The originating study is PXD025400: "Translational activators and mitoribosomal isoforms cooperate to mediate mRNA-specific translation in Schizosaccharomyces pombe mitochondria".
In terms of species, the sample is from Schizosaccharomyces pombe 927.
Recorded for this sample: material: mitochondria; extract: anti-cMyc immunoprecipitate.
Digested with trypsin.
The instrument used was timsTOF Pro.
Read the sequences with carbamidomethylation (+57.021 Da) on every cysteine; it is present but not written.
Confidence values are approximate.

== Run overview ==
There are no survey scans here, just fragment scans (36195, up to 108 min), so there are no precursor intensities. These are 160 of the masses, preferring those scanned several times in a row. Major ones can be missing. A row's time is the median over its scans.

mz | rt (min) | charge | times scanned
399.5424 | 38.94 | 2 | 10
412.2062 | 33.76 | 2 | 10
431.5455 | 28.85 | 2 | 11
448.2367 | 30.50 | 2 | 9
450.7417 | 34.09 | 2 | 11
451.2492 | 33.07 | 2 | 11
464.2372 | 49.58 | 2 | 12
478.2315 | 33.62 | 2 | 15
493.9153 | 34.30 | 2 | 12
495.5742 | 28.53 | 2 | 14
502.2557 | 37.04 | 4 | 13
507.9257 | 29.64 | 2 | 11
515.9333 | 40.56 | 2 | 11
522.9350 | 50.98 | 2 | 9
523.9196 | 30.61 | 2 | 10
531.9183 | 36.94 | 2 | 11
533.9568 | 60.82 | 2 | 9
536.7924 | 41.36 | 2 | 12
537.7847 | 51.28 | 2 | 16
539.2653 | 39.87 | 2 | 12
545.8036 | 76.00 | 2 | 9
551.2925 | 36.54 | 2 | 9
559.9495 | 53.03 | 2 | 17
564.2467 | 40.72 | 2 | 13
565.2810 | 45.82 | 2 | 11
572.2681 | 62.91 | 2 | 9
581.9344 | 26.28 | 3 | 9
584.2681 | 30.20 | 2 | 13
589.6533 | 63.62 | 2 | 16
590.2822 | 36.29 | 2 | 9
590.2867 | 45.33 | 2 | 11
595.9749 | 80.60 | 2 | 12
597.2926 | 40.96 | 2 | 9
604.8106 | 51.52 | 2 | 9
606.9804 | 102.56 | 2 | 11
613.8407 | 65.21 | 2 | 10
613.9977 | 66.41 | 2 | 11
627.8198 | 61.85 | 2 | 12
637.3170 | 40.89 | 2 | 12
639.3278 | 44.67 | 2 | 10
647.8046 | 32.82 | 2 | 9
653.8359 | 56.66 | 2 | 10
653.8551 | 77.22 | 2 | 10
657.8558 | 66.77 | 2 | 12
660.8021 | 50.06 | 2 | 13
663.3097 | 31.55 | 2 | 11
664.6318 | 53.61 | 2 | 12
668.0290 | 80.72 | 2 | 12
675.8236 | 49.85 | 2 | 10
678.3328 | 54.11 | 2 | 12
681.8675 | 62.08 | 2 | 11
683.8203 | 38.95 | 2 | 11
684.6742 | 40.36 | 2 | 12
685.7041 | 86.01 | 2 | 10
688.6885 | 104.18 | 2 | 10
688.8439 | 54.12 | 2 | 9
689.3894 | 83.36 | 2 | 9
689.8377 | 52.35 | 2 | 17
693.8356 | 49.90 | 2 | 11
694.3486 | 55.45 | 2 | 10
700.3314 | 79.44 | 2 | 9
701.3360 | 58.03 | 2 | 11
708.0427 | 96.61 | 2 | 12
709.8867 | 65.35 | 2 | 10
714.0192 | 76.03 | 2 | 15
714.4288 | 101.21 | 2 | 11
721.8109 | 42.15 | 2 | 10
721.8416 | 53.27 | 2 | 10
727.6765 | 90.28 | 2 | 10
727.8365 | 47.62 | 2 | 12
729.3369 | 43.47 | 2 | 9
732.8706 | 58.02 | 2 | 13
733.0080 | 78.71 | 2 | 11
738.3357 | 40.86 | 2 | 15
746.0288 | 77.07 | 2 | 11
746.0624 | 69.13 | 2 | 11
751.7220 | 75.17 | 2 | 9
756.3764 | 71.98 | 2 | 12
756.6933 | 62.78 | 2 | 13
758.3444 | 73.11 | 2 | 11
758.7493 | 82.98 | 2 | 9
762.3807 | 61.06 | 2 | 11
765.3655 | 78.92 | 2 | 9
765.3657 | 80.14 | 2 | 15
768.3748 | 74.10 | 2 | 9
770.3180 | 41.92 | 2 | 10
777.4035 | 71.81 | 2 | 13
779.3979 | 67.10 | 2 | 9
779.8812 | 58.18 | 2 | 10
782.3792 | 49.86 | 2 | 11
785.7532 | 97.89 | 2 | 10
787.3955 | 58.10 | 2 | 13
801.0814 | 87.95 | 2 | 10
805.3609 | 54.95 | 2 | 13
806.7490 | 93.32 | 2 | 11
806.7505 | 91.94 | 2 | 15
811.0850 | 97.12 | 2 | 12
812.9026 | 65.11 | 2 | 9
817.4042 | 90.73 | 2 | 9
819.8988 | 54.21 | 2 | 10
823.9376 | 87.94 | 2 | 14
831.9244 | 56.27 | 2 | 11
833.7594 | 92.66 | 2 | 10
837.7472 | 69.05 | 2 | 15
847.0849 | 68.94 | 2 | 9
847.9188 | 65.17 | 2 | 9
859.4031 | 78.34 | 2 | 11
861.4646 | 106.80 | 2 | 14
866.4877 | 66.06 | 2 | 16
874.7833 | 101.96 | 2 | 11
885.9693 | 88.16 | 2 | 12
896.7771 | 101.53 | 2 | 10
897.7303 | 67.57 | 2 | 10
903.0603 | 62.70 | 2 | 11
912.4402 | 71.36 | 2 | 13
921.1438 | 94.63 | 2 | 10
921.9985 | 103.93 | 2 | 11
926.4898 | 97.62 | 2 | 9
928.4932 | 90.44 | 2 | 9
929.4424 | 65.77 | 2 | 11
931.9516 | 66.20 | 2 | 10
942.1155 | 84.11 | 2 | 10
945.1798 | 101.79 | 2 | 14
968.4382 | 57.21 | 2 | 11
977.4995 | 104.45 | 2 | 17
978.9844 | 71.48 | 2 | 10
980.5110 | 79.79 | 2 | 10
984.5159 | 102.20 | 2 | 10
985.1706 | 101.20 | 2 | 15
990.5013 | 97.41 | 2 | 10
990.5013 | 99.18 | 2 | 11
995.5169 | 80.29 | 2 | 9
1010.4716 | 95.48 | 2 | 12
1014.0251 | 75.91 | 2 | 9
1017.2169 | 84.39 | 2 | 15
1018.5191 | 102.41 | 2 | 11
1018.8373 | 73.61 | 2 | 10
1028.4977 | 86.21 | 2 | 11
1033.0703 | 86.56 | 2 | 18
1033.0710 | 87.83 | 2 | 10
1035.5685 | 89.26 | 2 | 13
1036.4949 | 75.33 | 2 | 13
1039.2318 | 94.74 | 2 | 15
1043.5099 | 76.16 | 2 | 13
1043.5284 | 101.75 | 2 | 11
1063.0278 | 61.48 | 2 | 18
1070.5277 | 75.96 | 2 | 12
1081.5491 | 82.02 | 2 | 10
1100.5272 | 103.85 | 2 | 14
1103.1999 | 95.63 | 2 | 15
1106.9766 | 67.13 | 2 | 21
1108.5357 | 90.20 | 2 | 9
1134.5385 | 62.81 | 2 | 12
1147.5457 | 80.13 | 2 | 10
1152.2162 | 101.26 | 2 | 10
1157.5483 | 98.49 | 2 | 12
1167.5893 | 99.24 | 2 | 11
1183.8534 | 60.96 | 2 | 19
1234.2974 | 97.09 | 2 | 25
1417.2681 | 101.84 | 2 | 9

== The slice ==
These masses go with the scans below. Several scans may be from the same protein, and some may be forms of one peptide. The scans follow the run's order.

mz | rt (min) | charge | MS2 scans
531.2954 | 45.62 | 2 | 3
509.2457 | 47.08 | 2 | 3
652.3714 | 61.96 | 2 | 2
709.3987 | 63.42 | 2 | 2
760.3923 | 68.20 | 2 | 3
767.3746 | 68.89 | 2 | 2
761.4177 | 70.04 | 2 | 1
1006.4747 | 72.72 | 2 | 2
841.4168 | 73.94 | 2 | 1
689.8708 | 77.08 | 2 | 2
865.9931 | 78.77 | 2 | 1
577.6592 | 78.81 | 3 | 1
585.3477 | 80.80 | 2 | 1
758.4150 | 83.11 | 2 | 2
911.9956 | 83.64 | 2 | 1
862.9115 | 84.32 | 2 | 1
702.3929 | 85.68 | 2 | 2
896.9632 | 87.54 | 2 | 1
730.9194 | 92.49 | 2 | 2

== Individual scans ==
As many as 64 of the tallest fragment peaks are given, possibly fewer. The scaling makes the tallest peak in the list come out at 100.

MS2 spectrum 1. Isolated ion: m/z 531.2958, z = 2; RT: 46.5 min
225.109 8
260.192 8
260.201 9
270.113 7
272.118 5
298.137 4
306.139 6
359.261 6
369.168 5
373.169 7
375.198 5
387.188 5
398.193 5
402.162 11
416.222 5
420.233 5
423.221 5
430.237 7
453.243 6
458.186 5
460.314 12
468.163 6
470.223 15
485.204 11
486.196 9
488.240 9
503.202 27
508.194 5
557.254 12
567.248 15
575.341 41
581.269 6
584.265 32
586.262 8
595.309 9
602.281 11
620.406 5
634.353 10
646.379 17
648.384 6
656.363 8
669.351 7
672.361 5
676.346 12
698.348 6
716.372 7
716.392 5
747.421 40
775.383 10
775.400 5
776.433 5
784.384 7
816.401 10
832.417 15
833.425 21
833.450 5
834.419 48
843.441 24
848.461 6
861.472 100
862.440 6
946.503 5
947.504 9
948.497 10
Match: SLNTADTVIK
Reliability: secure, 99%
From: Nucleoporin pom152 (pom152, O94385)
Annotated peaks: 861.472 [y8]; 575.341 [y5]; 747.421 [y7]; 584.265 [b6-H2O]; 646.379 [y6]; 470.223 [b5-NH3]; 460.314 [y4]; 402.162 [int NTAD]; 602.281 [b6]; 260.201 [y2]; 784.384 [b8-H2O]; 359.261 [y3]; 387.188 [int ADTV]; 416.222 [b4]; 298.137 [b3-NH3]

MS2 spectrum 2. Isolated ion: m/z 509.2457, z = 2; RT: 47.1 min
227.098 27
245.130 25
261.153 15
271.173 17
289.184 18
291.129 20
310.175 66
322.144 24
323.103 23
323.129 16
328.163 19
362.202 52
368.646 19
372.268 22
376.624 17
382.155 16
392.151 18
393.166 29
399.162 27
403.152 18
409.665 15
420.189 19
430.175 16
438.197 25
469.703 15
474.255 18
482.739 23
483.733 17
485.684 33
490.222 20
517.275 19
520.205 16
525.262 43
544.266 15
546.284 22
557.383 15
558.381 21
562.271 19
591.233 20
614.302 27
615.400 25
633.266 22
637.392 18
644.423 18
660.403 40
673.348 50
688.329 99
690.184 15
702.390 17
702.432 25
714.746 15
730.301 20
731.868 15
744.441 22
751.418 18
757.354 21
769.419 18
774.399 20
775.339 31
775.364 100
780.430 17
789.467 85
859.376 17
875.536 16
Match: ELSGSSFYK
Reliability: secure, 98%
From: Nucleoporin pom152 (pom152, O94385)
Annotated peaks: 775.364 [y7]; 688.329 [y6]; 310.175 [y2]; 757.354 [y7-H2O]; 544.266 [y4]

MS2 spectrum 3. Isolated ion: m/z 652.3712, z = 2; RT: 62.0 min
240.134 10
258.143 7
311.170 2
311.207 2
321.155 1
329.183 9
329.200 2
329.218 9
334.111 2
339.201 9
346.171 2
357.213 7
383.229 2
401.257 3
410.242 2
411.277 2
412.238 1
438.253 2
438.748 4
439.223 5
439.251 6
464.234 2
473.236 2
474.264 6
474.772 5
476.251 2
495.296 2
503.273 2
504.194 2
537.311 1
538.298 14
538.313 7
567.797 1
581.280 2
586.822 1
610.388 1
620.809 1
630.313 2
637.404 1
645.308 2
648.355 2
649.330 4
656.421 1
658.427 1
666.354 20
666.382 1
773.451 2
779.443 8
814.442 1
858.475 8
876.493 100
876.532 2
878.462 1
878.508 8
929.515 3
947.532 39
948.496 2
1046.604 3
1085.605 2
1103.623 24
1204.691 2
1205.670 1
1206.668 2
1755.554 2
Match: VTGVAPLQVTYR
Reliability: secure, 99%
From: Nucleoporin pom152 (pom152, O94385)
Annotated peaks: 876.493 [y7]; 947.532 [y8]; 1103.623 [y10]; 666.354 [y5]; 538.298 [y4]; 240.134 [b3-H2O]; 339.201 [b4-H2O]; 329.183 [int QVT]; 329.218 [a4]; 779.443 [y6]; 858.475 [y7-H2O]; 357.213 [b4]; 258.143 [b3]; 474.264 [y8 2+]; 439.223 [y3]; 649.330 [y5-NH3]; 438.748 [y7 2+]; 1046.604 [y9]; 929.515 [y8-H2O]; 1085.605 [y10-H2O]; 648.355 [y5-H2O]; 1204.691 [y11]; 311.170 [int QVT-H2O]; 410.242 [b5-H2O]; 321.155 [y2-NH3]

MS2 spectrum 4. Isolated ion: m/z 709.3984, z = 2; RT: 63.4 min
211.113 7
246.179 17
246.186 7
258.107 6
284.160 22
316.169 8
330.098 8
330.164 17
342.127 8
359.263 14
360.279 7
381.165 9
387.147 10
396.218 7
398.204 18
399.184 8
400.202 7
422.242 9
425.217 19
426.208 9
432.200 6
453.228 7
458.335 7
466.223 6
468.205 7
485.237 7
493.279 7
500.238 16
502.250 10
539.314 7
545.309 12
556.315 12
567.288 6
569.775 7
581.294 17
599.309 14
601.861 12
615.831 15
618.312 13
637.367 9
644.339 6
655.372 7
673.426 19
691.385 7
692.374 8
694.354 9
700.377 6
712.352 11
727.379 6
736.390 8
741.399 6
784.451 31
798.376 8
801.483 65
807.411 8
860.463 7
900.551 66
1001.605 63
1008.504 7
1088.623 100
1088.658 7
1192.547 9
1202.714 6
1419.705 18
Match: SELSTVQNTVLVK
Reliability: secure, 99%
From: Nucleoporin pom152 (pom152, O94385)
Annotated peaks: 1088.623 [y10]; 900.551 [y8]; 801.483 [y7]; 1001.605 [y9]; 784.451 [y7-NH3]; 673.426 [y6]; 246.179 [y2]; 330.164 [b3]; 500.238 [b5-H2O]; 359.263 [y3]; 599.309 [b6-H2O]; 399.184 [b4-H2O]; 458.335 [y4]

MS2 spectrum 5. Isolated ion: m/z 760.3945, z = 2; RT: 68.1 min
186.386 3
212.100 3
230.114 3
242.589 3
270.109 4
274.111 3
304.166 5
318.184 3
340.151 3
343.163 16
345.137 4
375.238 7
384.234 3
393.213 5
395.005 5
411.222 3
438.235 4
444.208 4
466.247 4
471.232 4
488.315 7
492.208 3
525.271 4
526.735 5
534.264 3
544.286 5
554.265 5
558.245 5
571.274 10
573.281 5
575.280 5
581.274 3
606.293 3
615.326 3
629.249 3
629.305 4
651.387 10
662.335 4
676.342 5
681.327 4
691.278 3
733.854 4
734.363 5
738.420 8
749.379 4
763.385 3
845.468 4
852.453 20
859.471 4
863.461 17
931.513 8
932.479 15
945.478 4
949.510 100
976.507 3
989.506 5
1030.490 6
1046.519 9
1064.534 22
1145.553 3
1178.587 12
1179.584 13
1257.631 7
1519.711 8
Match: EVLNDPNSYLTVR
Reliability: secure, 99%
From: Nucleoporin pom152 (pom152, O94385)
Annotated peaks: 949.510 [y8]; 1064.534 [y9]; 852.453 [y7]; 343.163 [int LND]; 932.479 [y8-NH3]; 1179.584 [y10 isotope]; 1178.587 [y10]; 571.274 [b5]; 651.387 [y5]; 1046.519 [y9-H2O]; 931.513 [y8-H2O]; 738.420 [y6]; 375.238 [y3]; 488.315 [y4]; 438.235 [b4-H2O]; 466.247 [y8-H2O 2+]; 581.274 [y10-NH3 2+]; 1145.553 [b10]

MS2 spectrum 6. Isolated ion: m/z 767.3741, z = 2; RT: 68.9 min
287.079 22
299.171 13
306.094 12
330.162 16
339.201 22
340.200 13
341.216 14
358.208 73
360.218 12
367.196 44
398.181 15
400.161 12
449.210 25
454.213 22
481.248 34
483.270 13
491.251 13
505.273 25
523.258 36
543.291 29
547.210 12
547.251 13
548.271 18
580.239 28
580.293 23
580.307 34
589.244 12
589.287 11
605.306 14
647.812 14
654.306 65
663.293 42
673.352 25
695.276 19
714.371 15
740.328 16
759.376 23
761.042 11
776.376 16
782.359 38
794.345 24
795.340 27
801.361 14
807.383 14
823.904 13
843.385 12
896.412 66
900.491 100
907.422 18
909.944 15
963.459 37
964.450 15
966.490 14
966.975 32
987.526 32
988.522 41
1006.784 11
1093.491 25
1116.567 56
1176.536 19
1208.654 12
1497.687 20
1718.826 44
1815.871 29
Match: GCSIESPANLFPNK
Reliability: probable, 90%
From: Nucleoporin pom152 (pom152, O94385)
Annotated peaks: 900.491 [y8]; 358.208 [y3]; 1116.567 [y10]; 987.526 [y9]; 543.291 [int PANLF]; 505.273 [y4]; 287.079 [b3-H2O]; 1176.536 [b11]; 299.171 [int ANL]; 340.200 [y3-H2O]; 547.210 [b5]; 400.161 [b4-H2O]

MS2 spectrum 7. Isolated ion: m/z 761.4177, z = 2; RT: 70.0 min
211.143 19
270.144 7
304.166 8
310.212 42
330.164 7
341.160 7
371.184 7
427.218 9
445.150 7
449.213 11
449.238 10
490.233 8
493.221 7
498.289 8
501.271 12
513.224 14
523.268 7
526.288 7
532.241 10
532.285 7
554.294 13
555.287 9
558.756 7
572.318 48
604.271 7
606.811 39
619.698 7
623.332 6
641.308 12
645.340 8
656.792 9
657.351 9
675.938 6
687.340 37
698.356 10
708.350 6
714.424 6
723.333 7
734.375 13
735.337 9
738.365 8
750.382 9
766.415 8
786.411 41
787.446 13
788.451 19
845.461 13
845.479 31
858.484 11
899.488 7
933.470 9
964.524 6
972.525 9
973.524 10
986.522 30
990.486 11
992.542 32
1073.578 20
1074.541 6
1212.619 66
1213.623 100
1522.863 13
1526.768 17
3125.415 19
Match: PLVPESIVDAPTQR
Reliability: secure, 99%
From: Nucleoporin pom152 (pom152, O94385)
Annotated peaks: 1212.619 [y11]; 572.318 [y5]; 310.212 [b3]; 786.411 [y7]; 606.811 [y11 2+]; 687.340 [y6]; 986.522 [y9]; 211.143 [b2]; 554.294 [y5-H2O]; 641.308 [int PESIVD]; 501.271 [y4]; 427.218 [int PESI]; 555.287 [y5-NH3]; 526.288 [int PESIV]; 270.144 [int APT]; 330.164 [int ESI]; 899.488 [y8]; 623.332 [b6]

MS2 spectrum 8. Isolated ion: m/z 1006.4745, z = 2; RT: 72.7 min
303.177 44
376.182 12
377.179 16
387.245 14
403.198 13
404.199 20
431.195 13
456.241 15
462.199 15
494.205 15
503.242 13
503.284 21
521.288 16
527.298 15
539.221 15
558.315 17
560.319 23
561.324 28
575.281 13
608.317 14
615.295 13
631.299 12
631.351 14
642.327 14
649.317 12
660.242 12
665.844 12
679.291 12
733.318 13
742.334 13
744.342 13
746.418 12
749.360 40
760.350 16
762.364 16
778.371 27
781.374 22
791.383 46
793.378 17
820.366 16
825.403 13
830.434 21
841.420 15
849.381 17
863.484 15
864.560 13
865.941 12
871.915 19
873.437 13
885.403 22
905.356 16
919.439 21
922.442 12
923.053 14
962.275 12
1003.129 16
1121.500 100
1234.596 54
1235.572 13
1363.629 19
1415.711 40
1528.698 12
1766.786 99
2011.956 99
Match: VSVSFEEISDQCAGSIGAR
Reliability: secure, 99%
From: Nucleoporin pom152 (pom152, O94385)
Annotated peaks: 1121.500 [y11]; 1766.786 [b17]; 1234.596 [y12]; 791.383 [y8]; 303.177 [y3]; 778.371 [b7]; 560.319 [y6]; 919.439 [y9]; 1363.629 [y13]; 760.350 [b7-H2O]; 820.366 [y15 2+]; 631.351 [y7]; 873.437 [b8-H2O]; 649.317 [b6]; 631.299 [b6-H2O]

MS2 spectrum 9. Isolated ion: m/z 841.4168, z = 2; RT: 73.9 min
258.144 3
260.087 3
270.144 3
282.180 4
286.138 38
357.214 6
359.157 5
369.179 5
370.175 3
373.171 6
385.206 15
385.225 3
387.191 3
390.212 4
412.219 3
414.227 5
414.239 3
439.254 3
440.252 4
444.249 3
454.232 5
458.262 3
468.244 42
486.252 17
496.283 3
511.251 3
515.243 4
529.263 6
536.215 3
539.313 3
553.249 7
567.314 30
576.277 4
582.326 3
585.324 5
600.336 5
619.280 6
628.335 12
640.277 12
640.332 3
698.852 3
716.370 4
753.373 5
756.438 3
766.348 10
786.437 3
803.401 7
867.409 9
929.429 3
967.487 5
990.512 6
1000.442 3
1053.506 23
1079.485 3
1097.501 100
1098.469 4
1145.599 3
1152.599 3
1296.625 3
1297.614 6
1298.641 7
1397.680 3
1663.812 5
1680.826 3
Match: GIDVSGVSVNLSQM[Oxidation]MK isolated at M+1
Reliability: probable, 90%
From: Dihydrolipoyl dehydrogenase, mitochondrial (dld1, O00087)
Annotated peaks: 286.138 [b3]; 1053.506 [y9]; 385.206 [b4]; 628.335 [b7]; 640.277 [y5]; 867.409 [y7]; 553.249 [y4]; 803.401 [y15-H2O 2+]; 357.214 [a4]; 529.263 [b6]; 454.232 [b5-H2O]; 753.373 [y6]; 359.157 [int DVSG]; 600.336 [a7]; 1296.625 [y12]; 1680.826 [precursor]; 258.144 [a3]; 1145.599 [y11-CH4SO]; 536.215 [y4-NH3]; 511.251 [b6-H2O]

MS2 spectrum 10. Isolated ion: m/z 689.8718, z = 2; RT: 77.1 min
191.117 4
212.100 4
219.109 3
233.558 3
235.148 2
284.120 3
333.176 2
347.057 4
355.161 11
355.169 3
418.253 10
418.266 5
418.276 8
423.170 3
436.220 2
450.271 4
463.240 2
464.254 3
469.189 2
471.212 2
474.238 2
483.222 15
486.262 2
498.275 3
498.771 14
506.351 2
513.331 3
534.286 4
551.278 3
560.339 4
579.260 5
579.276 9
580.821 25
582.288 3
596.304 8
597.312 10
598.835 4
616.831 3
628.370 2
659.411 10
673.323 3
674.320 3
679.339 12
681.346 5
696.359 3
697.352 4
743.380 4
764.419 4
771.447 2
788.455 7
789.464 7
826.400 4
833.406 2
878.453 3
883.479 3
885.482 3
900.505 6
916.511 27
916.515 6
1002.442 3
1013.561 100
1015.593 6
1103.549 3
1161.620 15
Match: FAFPQEQLTLGK
Reliability: secure, 99%
From: Nucleoporin pom152 (pom152, O94385)
Annotated peaks: 1013.561 [y9]; 916.511 [y8]; 580.821 [y10 2+]; 483.222 [int PQEQ]; 498.771 [y9-NH3 2+]; 355.161 [int PQE]; 659.411 [y6]; 596.304 [int PQEQL]; 788.455 [y7]; 418.266 [y4]; 697.352 [int PQEQLT]; 191.117 [a2]; 498.275 [y9-H2O 2+]; 513.331 [y5-H2O]; 219.109 [b2]; 463.240 [b4]

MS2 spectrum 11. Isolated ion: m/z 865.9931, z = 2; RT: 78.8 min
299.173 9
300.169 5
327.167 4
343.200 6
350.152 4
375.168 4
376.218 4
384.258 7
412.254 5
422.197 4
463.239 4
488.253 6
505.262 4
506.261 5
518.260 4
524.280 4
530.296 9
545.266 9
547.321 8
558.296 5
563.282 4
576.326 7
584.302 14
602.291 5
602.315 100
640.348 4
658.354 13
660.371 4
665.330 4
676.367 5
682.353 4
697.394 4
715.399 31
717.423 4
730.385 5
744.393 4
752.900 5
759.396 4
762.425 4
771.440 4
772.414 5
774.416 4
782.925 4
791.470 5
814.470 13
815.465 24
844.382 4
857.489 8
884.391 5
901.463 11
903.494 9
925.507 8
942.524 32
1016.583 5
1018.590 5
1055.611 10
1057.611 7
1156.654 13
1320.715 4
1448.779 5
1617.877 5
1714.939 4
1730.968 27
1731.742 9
Match: ILGQYTLQVLPEGTAK
Reliability: secure, 99%
From: Nucleoporin pom152 (pom152, O94385)
Annotated peaks: 602.315 [y6]; 942.524 [y9]; 715.399 [y7]; 1730.968 [precursor]; 584.302 [y6-H2O]; 1156.654 [y11]; 658.354 [b6-H2O]; 814.470 [y8]; 1055.611 [y10]; 299.173 [int LGQ]; 857.489 [precursor-NH3 2+]; 925.507 [y9-NH3]; 384.258 [a4]; 343.200 [int TLQ]; 412.254 [b4]; 752.900 [y14 2+]; 558.296 [b5-NH3]; 1617.877 [y15]; 506.261 [int QYTL]; 676.367 [b6]; 772.414 [b7-NH3]; 1016.583 [b9]; 697.394 [y7-H2O]; 505.262 [y5]; 744.393 [y14-NH3 2+]; 376.218 [y4]; 771.440 [b7-H2O]; 660.371 [y12 2+]

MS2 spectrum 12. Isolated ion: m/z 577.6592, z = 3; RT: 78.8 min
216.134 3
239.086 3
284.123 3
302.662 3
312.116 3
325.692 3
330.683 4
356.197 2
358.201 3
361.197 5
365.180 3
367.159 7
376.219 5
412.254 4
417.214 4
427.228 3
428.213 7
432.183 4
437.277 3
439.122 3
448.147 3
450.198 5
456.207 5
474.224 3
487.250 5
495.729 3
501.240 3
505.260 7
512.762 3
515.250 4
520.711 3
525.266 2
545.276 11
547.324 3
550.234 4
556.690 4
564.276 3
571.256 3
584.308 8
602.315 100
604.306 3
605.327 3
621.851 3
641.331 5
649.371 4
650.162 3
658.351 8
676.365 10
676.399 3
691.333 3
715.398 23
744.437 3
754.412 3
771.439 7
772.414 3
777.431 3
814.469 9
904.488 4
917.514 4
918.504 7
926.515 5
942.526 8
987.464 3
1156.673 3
The same neutral mass as scan 11, at another charge and at about the same time. The peaks in common include scan 11's b6, y4, y5, y6, y7, y8, y9 and y11.
Match: ILGQYTLQVLPEGTAK
Reliability: secure, 99%
From: Nucleoporin pom152 (pom152, O94385)
Annotated peaks: 602.315 [y6]; 715.398 [y7]; 676.365 [b6]; 814.469 [y8]; 942.526 [y9]; 584.308 [y6-H2O]; 658.351 [b6-H2O]; 505.260 [y5]; 771.439 [b7-H2O]; 456.207 [int PEGTA]; 450.198 [int GQYT]; 487.250 [y5-H2O]; 376.219 [y4]; 917.514 [b8]; 412.254 [b4]; 358.201 [y7 2+]; 284.123 [int PEG]; 772.414 [b7-NH3]; 1156.673 [y11]

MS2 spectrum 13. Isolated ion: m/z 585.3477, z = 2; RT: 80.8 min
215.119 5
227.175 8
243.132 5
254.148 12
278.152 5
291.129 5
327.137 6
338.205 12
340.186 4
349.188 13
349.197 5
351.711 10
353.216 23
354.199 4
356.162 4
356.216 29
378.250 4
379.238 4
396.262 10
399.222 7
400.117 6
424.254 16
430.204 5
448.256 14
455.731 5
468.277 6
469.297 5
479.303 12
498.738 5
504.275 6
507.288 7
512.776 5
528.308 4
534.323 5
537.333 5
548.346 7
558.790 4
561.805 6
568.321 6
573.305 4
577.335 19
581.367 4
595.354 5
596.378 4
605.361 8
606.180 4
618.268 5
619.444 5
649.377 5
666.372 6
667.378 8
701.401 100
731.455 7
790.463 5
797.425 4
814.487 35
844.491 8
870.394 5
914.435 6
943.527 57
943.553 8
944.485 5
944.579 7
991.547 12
Match: LIELPGVVAMK
Reliability: secure, 99%
From: Nucleoporin pom152 (pom152, O94385)
Annotated peaks: 701.401 [y7]; 943.527 [y9]; 814.487 [y8]; 356.216 [b3]; 353.216 [int PGVV]; 424.254 [int PGVVA]; 448.256 [y4]; 349.188 [y3]; 338.205 [b3-H2O]; 254.148 [int PGV]; 227.175 [b2]; 605.361 [b6-H2O]; 548.346 [b5-H2O]; 469.297 [b4]; 243.132 [int IE]; 278.152 [y2]; 340.186 [int ELP]

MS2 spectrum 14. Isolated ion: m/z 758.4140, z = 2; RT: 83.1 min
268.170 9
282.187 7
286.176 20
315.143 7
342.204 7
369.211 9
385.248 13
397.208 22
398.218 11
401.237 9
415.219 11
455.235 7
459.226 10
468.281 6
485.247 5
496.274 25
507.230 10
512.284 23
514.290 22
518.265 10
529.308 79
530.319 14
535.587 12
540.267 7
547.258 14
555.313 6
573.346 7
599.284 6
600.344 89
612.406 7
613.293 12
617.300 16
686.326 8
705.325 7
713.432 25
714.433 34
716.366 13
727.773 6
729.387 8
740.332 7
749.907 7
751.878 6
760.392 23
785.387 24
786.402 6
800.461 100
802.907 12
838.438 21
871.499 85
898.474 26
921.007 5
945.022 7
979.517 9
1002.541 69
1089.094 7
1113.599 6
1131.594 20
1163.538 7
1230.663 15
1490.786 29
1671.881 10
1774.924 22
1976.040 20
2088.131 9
Match: VSVVEMASLAPLGSR
Reliability: secure, 99%
From: Nucleoporin pom152 (pom152, O94385)
Annotated peaks: 800.461 [y8]; 600.344 [y6]; 871.499 [y9]; 529.308 [y5]; 1002.541 [y10]; 898.474 [b9-H2O]; 496.274 [b5-H2O]; 713.432 [y7]; 785.387 [b8-H2O]; 512.284 [y5-NH3]; 514.290 [b5]; 1131.594 [y11]; 286.176 [b3]; 1230.663 [y12]; 716.366 [b7]; 385.248 [b4]; 415.219 [int SVVE]; 459.226 [int VVEM]; 369.211 [int SLAP]; 268.170 [b3-H2O]; 749.907 [precursor-NH3 2+]

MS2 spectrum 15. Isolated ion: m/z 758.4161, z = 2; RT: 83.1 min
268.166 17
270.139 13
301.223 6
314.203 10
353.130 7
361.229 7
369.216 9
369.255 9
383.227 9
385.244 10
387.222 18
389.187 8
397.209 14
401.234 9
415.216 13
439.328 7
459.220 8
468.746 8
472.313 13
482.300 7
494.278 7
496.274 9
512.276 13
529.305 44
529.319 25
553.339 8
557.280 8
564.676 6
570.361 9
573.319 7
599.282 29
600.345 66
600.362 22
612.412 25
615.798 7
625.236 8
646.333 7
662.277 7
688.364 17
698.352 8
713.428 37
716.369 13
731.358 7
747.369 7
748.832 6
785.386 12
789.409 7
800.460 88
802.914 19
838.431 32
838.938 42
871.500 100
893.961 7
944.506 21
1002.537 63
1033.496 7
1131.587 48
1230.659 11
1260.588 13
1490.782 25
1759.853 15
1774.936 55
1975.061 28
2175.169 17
Same precursor as scan 14 and at about the same time. Recurring here: that scan's y5, y6, y7, y8, y9, y10, y11 and y12.
Match: VSVVEMASLAPLGSR
Reliability: secure, 99%
From: Nucleoporin pom152 (pom152, O94385)
Annotated peaks: 871.500 [y9]; 800.460 [y8]; 600.345 [y6]; 1002.537 [y10]; 1131.587 [y11]; 529.305 [y5]; 713.428 [y7]; 268.166 [b3-H2O]; 688.364 [a7]; 512.276 [y5-NH3]; 415.216 [int SVVE]; 716.369 [b7]; 785.386 [b8-H2O]; 1230.659 [y12]; 385.244 [b4]; 496.274 [b5-H2O]; 557.280 [y11-H2O 2+]; 698.352 [b7-H2O]

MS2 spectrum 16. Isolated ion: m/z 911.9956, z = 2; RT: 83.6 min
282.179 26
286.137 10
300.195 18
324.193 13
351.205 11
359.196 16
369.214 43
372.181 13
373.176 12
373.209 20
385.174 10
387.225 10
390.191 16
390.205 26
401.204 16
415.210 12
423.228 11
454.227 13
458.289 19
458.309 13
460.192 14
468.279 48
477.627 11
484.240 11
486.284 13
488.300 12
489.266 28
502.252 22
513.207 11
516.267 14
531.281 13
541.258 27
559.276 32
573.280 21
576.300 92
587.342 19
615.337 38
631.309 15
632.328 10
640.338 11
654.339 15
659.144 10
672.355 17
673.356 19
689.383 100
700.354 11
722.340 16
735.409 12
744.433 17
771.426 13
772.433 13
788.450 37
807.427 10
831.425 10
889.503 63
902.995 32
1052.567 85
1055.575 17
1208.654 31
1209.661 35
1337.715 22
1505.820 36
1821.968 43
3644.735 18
Match: VLSSVEGVYTVLSVQDK
Reliability: secure, 99%
From: Nucleoporin pom152 (pom152, O94385)
Annotated peaks: 689.383 [y6]; 576.300 [y5]; 1052.567 [y9]; 889.503 [y8]; 468.279 [b5-H2O]; 369.214 [b4-H2O]; 615.337 [b6]; 788.450 [y7]; 1209.661 [y11 isotope]; 559.276 [y5-NH3]; 902.995 [precursor-H2O 2+]; 1208.654 [y11]; 489.266 [y4]; 282.179 [b3-H2O]; 390.205 [y3]; 1337.715 [y12]; 587.342 [a6]; 300.195 [b3]; 672.355 [b7]; 654.339 [b7-H2O]; 372.181 [y3-H2O]; 486.284 [b5]; 771.426 [b8]; 772.433 [b8 isotope]; 373.176 [y3-NH3]; 387.225 [b4]

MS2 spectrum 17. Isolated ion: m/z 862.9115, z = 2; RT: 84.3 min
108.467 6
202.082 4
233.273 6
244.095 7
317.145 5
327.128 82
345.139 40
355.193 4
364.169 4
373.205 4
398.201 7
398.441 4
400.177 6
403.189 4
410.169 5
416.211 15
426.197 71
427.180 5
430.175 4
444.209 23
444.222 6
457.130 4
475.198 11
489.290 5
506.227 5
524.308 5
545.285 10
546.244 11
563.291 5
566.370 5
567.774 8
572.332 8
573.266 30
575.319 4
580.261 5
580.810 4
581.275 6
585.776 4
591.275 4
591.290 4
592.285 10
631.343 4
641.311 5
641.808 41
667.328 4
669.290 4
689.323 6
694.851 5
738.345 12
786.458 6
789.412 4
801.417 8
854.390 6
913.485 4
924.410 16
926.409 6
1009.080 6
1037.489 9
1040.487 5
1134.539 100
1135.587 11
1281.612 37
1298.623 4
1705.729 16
Match: DQTVFPLADASFEER
Reliability: secure, 99%
From: Nucleoporin pom152 (pom152, O94385)
Annotated peaks: 1134.539 [y10]; 327.128 [b3-H2O]; 426.197 [b4-H2O]; 345.139 [b3]; 1281.612 [y11]; 573.266 [b5-H2O]; 444.209 [b4]; 924.410 [y8]; 416.211 [a4]; 738.345 [y6]; 1037.489 [y9]; 567.774 [y10 2+]; 801.417 [b7]; 244.095 [b2]; 854.390 [precursor-NH3 2+]; 427.180 [y7 2+]; 1040.487 [b10-H2O]; 317.145 [a3]; 641.311 [y11 2+]; 580.261 [y4]; 591.275 [b5]

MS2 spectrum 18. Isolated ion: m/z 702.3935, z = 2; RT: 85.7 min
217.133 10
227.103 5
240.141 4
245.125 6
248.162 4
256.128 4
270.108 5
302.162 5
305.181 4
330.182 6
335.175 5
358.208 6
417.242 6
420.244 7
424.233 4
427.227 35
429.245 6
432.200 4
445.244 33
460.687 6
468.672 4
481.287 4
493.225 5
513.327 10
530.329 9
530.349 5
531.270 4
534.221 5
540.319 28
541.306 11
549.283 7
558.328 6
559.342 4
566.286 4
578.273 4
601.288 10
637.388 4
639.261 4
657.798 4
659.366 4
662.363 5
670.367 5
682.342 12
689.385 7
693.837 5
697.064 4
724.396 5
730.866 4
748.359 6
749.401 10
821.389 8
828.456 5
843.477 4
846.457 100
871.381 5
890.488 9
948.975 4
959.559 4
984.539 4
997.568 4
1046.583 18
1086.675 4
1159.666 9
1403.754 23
Match: PFLSIPSLESSVK
Reliability: secure, 99%
From: Nucleoporin pom152 (pom152, O94385)
Annotated peaks: 846.457 [y8]; 427.227 [b4-H2O]; 445.244 [b4]; 540.319 [b5-H2O]; 1046.583 [y10]; 749.401 [y7]; 217.133 [a2]; 530.329 [a5]; 1159.666 [y11]; 549.283 [y5]; 420.244 [y4]; 358.208 [b3]; 245.125 [b2]; 558.328 [b5]; 724.396 [b7-H2O]; 828.456 [y8-H2O]; 662.363 [y6]; 959.559 [y9]; 531.270 [y5-H2O]; 984.539 [b9]

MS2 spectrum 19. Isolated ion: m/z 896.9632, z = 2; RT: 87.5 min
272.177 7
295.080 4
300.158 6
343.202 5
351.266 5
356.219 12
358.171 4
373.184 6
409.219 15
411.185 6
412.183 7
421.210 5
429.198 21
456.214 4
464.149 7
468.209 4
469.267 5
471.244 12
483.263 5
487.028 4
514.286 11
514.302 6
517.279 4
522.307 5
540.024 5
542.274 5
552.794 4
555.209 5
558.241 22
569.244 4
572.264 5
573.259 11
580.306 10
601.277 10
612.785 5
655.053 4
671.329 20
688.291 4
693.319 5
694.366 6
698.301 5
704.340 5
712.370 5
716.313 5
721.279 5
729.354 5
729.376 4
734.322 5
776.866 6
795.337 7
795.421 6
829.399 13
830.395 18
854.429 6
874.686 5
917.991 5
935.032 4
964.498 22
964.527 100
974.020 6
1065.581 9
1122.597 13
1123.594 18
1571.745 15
Match: ADLELEGTPPFTIAYR
Reliability: secure, 99%
From: Nucleoporin pom152 (pom152, O94385)
Annotated peaks: 964.527 [y8]; 429.198 [b4]; 671.329 [b6]; 1123.594 [y10 isotope]; 409.219 [y3]; 1122.597 [y10]; 829.399 [b8]; 471.244 [int DLEL]; 356.219 [int LEL]; 514.286 [a5]; 1065.581 [y9]; 411.185 [b4-H2O]; 795.421 [y14-NH3 2+]; 300.158 [b3]; 542.274 [b5]; 522.307 [y4]; 552.794 [y10-H2O 2+]

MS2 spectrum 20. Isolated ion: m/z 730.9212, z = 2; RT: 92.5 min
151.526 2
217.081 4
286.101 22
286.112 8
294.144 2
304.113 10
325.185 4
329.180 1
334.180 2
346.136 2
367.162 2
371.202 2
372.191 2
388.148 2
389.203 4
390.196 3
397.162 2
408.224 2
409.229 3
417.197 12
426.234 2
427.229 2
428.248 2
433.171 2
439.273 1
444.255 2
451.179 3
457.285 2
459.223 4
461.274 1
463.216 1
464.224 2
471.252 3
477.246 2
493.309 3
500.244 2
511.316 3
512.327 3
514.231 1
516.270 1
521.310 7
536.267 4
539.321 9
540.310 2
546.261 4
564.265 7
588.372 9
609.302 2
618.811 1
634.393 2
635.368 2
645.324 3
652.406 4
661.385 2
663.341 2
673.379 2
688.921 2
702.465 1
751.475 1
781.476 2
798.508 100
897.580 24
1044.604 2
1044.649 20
Match: SSEIFVPINTLLK
Reliability: probable, 90%
From: Nucleoporin pom152 (pom152, O94385)
Annotated peaks: 798.508 [y7]; 897.580 [y8]; 286.101 [b3-H2O]; 1044.649 [y9]; 417.197 [b4]; 304.113 [b3]; 588.372 [y5]; 539.321 [int PINTL]; 564.265 [b5]; 652.406 [int PINTLL]; 546.261 [b5-H2O]; 389.203 [a4]; 325.185 [int PIN]; 217.081 [int SE]; 645.324 [b6-H2O]; 635.368 [y11-NH3 2+]; 426.234 [int PINT]; 781.476 [y7-NH3]; 663.341 [b6]; 329.180 [int INT]

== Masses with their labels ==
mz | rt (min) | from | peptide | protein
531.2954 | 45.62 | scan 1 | SLNTADTVIK | pom152
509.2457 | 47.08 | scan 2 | ELSGSSFYK | pom152
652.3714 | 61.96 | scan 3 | VTGVAPLQVTYR | pom152
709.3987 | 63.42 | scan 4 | SELSTVQNTVLVK | pom152
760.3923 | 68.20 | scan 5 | EVLNDPNSYLTVR | pom152
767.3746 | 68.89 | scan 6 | GCSIESPANLFPNK | pom152
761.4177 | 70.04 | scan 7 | PLVPESIVDAPTQR | pom152
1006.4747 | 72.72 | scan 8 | VSVSFEEISDQCAGSIGAR | pom152
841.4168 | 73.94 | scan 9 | GIDVSGVSVNLSQM[Oxidation]MK isolated at M+1 | dld1
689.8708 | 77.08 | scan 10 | FAFPQEQLTLGK | pom152
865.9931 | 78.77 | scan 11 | ILGQYTLQVLPEGTAK | pom152
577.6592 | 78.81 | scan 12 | ILGQYTLQVLPEGTAK | pom152
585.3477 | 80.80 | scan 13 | LIELPGVVAMK | pom152
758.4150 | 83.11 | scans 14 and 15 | VSVVEMASLAPLGSR | pom152
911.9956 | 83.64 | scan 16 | VLSSVEGVYTVLSVQDK | pom152
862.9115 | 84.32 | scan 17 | DQTVFPLADASFEER | pom152
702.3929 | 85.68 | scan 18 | PFLSIPSLESSVK | pom152
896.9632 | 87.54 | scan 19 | ADLELEGTPPFTIAYR | pom152
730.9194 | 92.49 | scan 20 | SSEIFVPINTLLK | pom152

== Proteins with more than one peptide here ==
- Scans 1, 2, 3, 4, 5, 6, 7, 8, 10, 11, 12, 13, 14, 15, 16, 17, 18, 19 and 20: 17 peptides of Nucleoporin pom152 (pom152, O94385). These scans cover residues 13-26, 147-162, 300-311, 358-370, 435-448, 538-572, 620-643, 727-736, 793-805, 839-851, 901-913, 1026-1037, 1064-1078, 1120-1130 and 1220-1236 of its 1250 residues.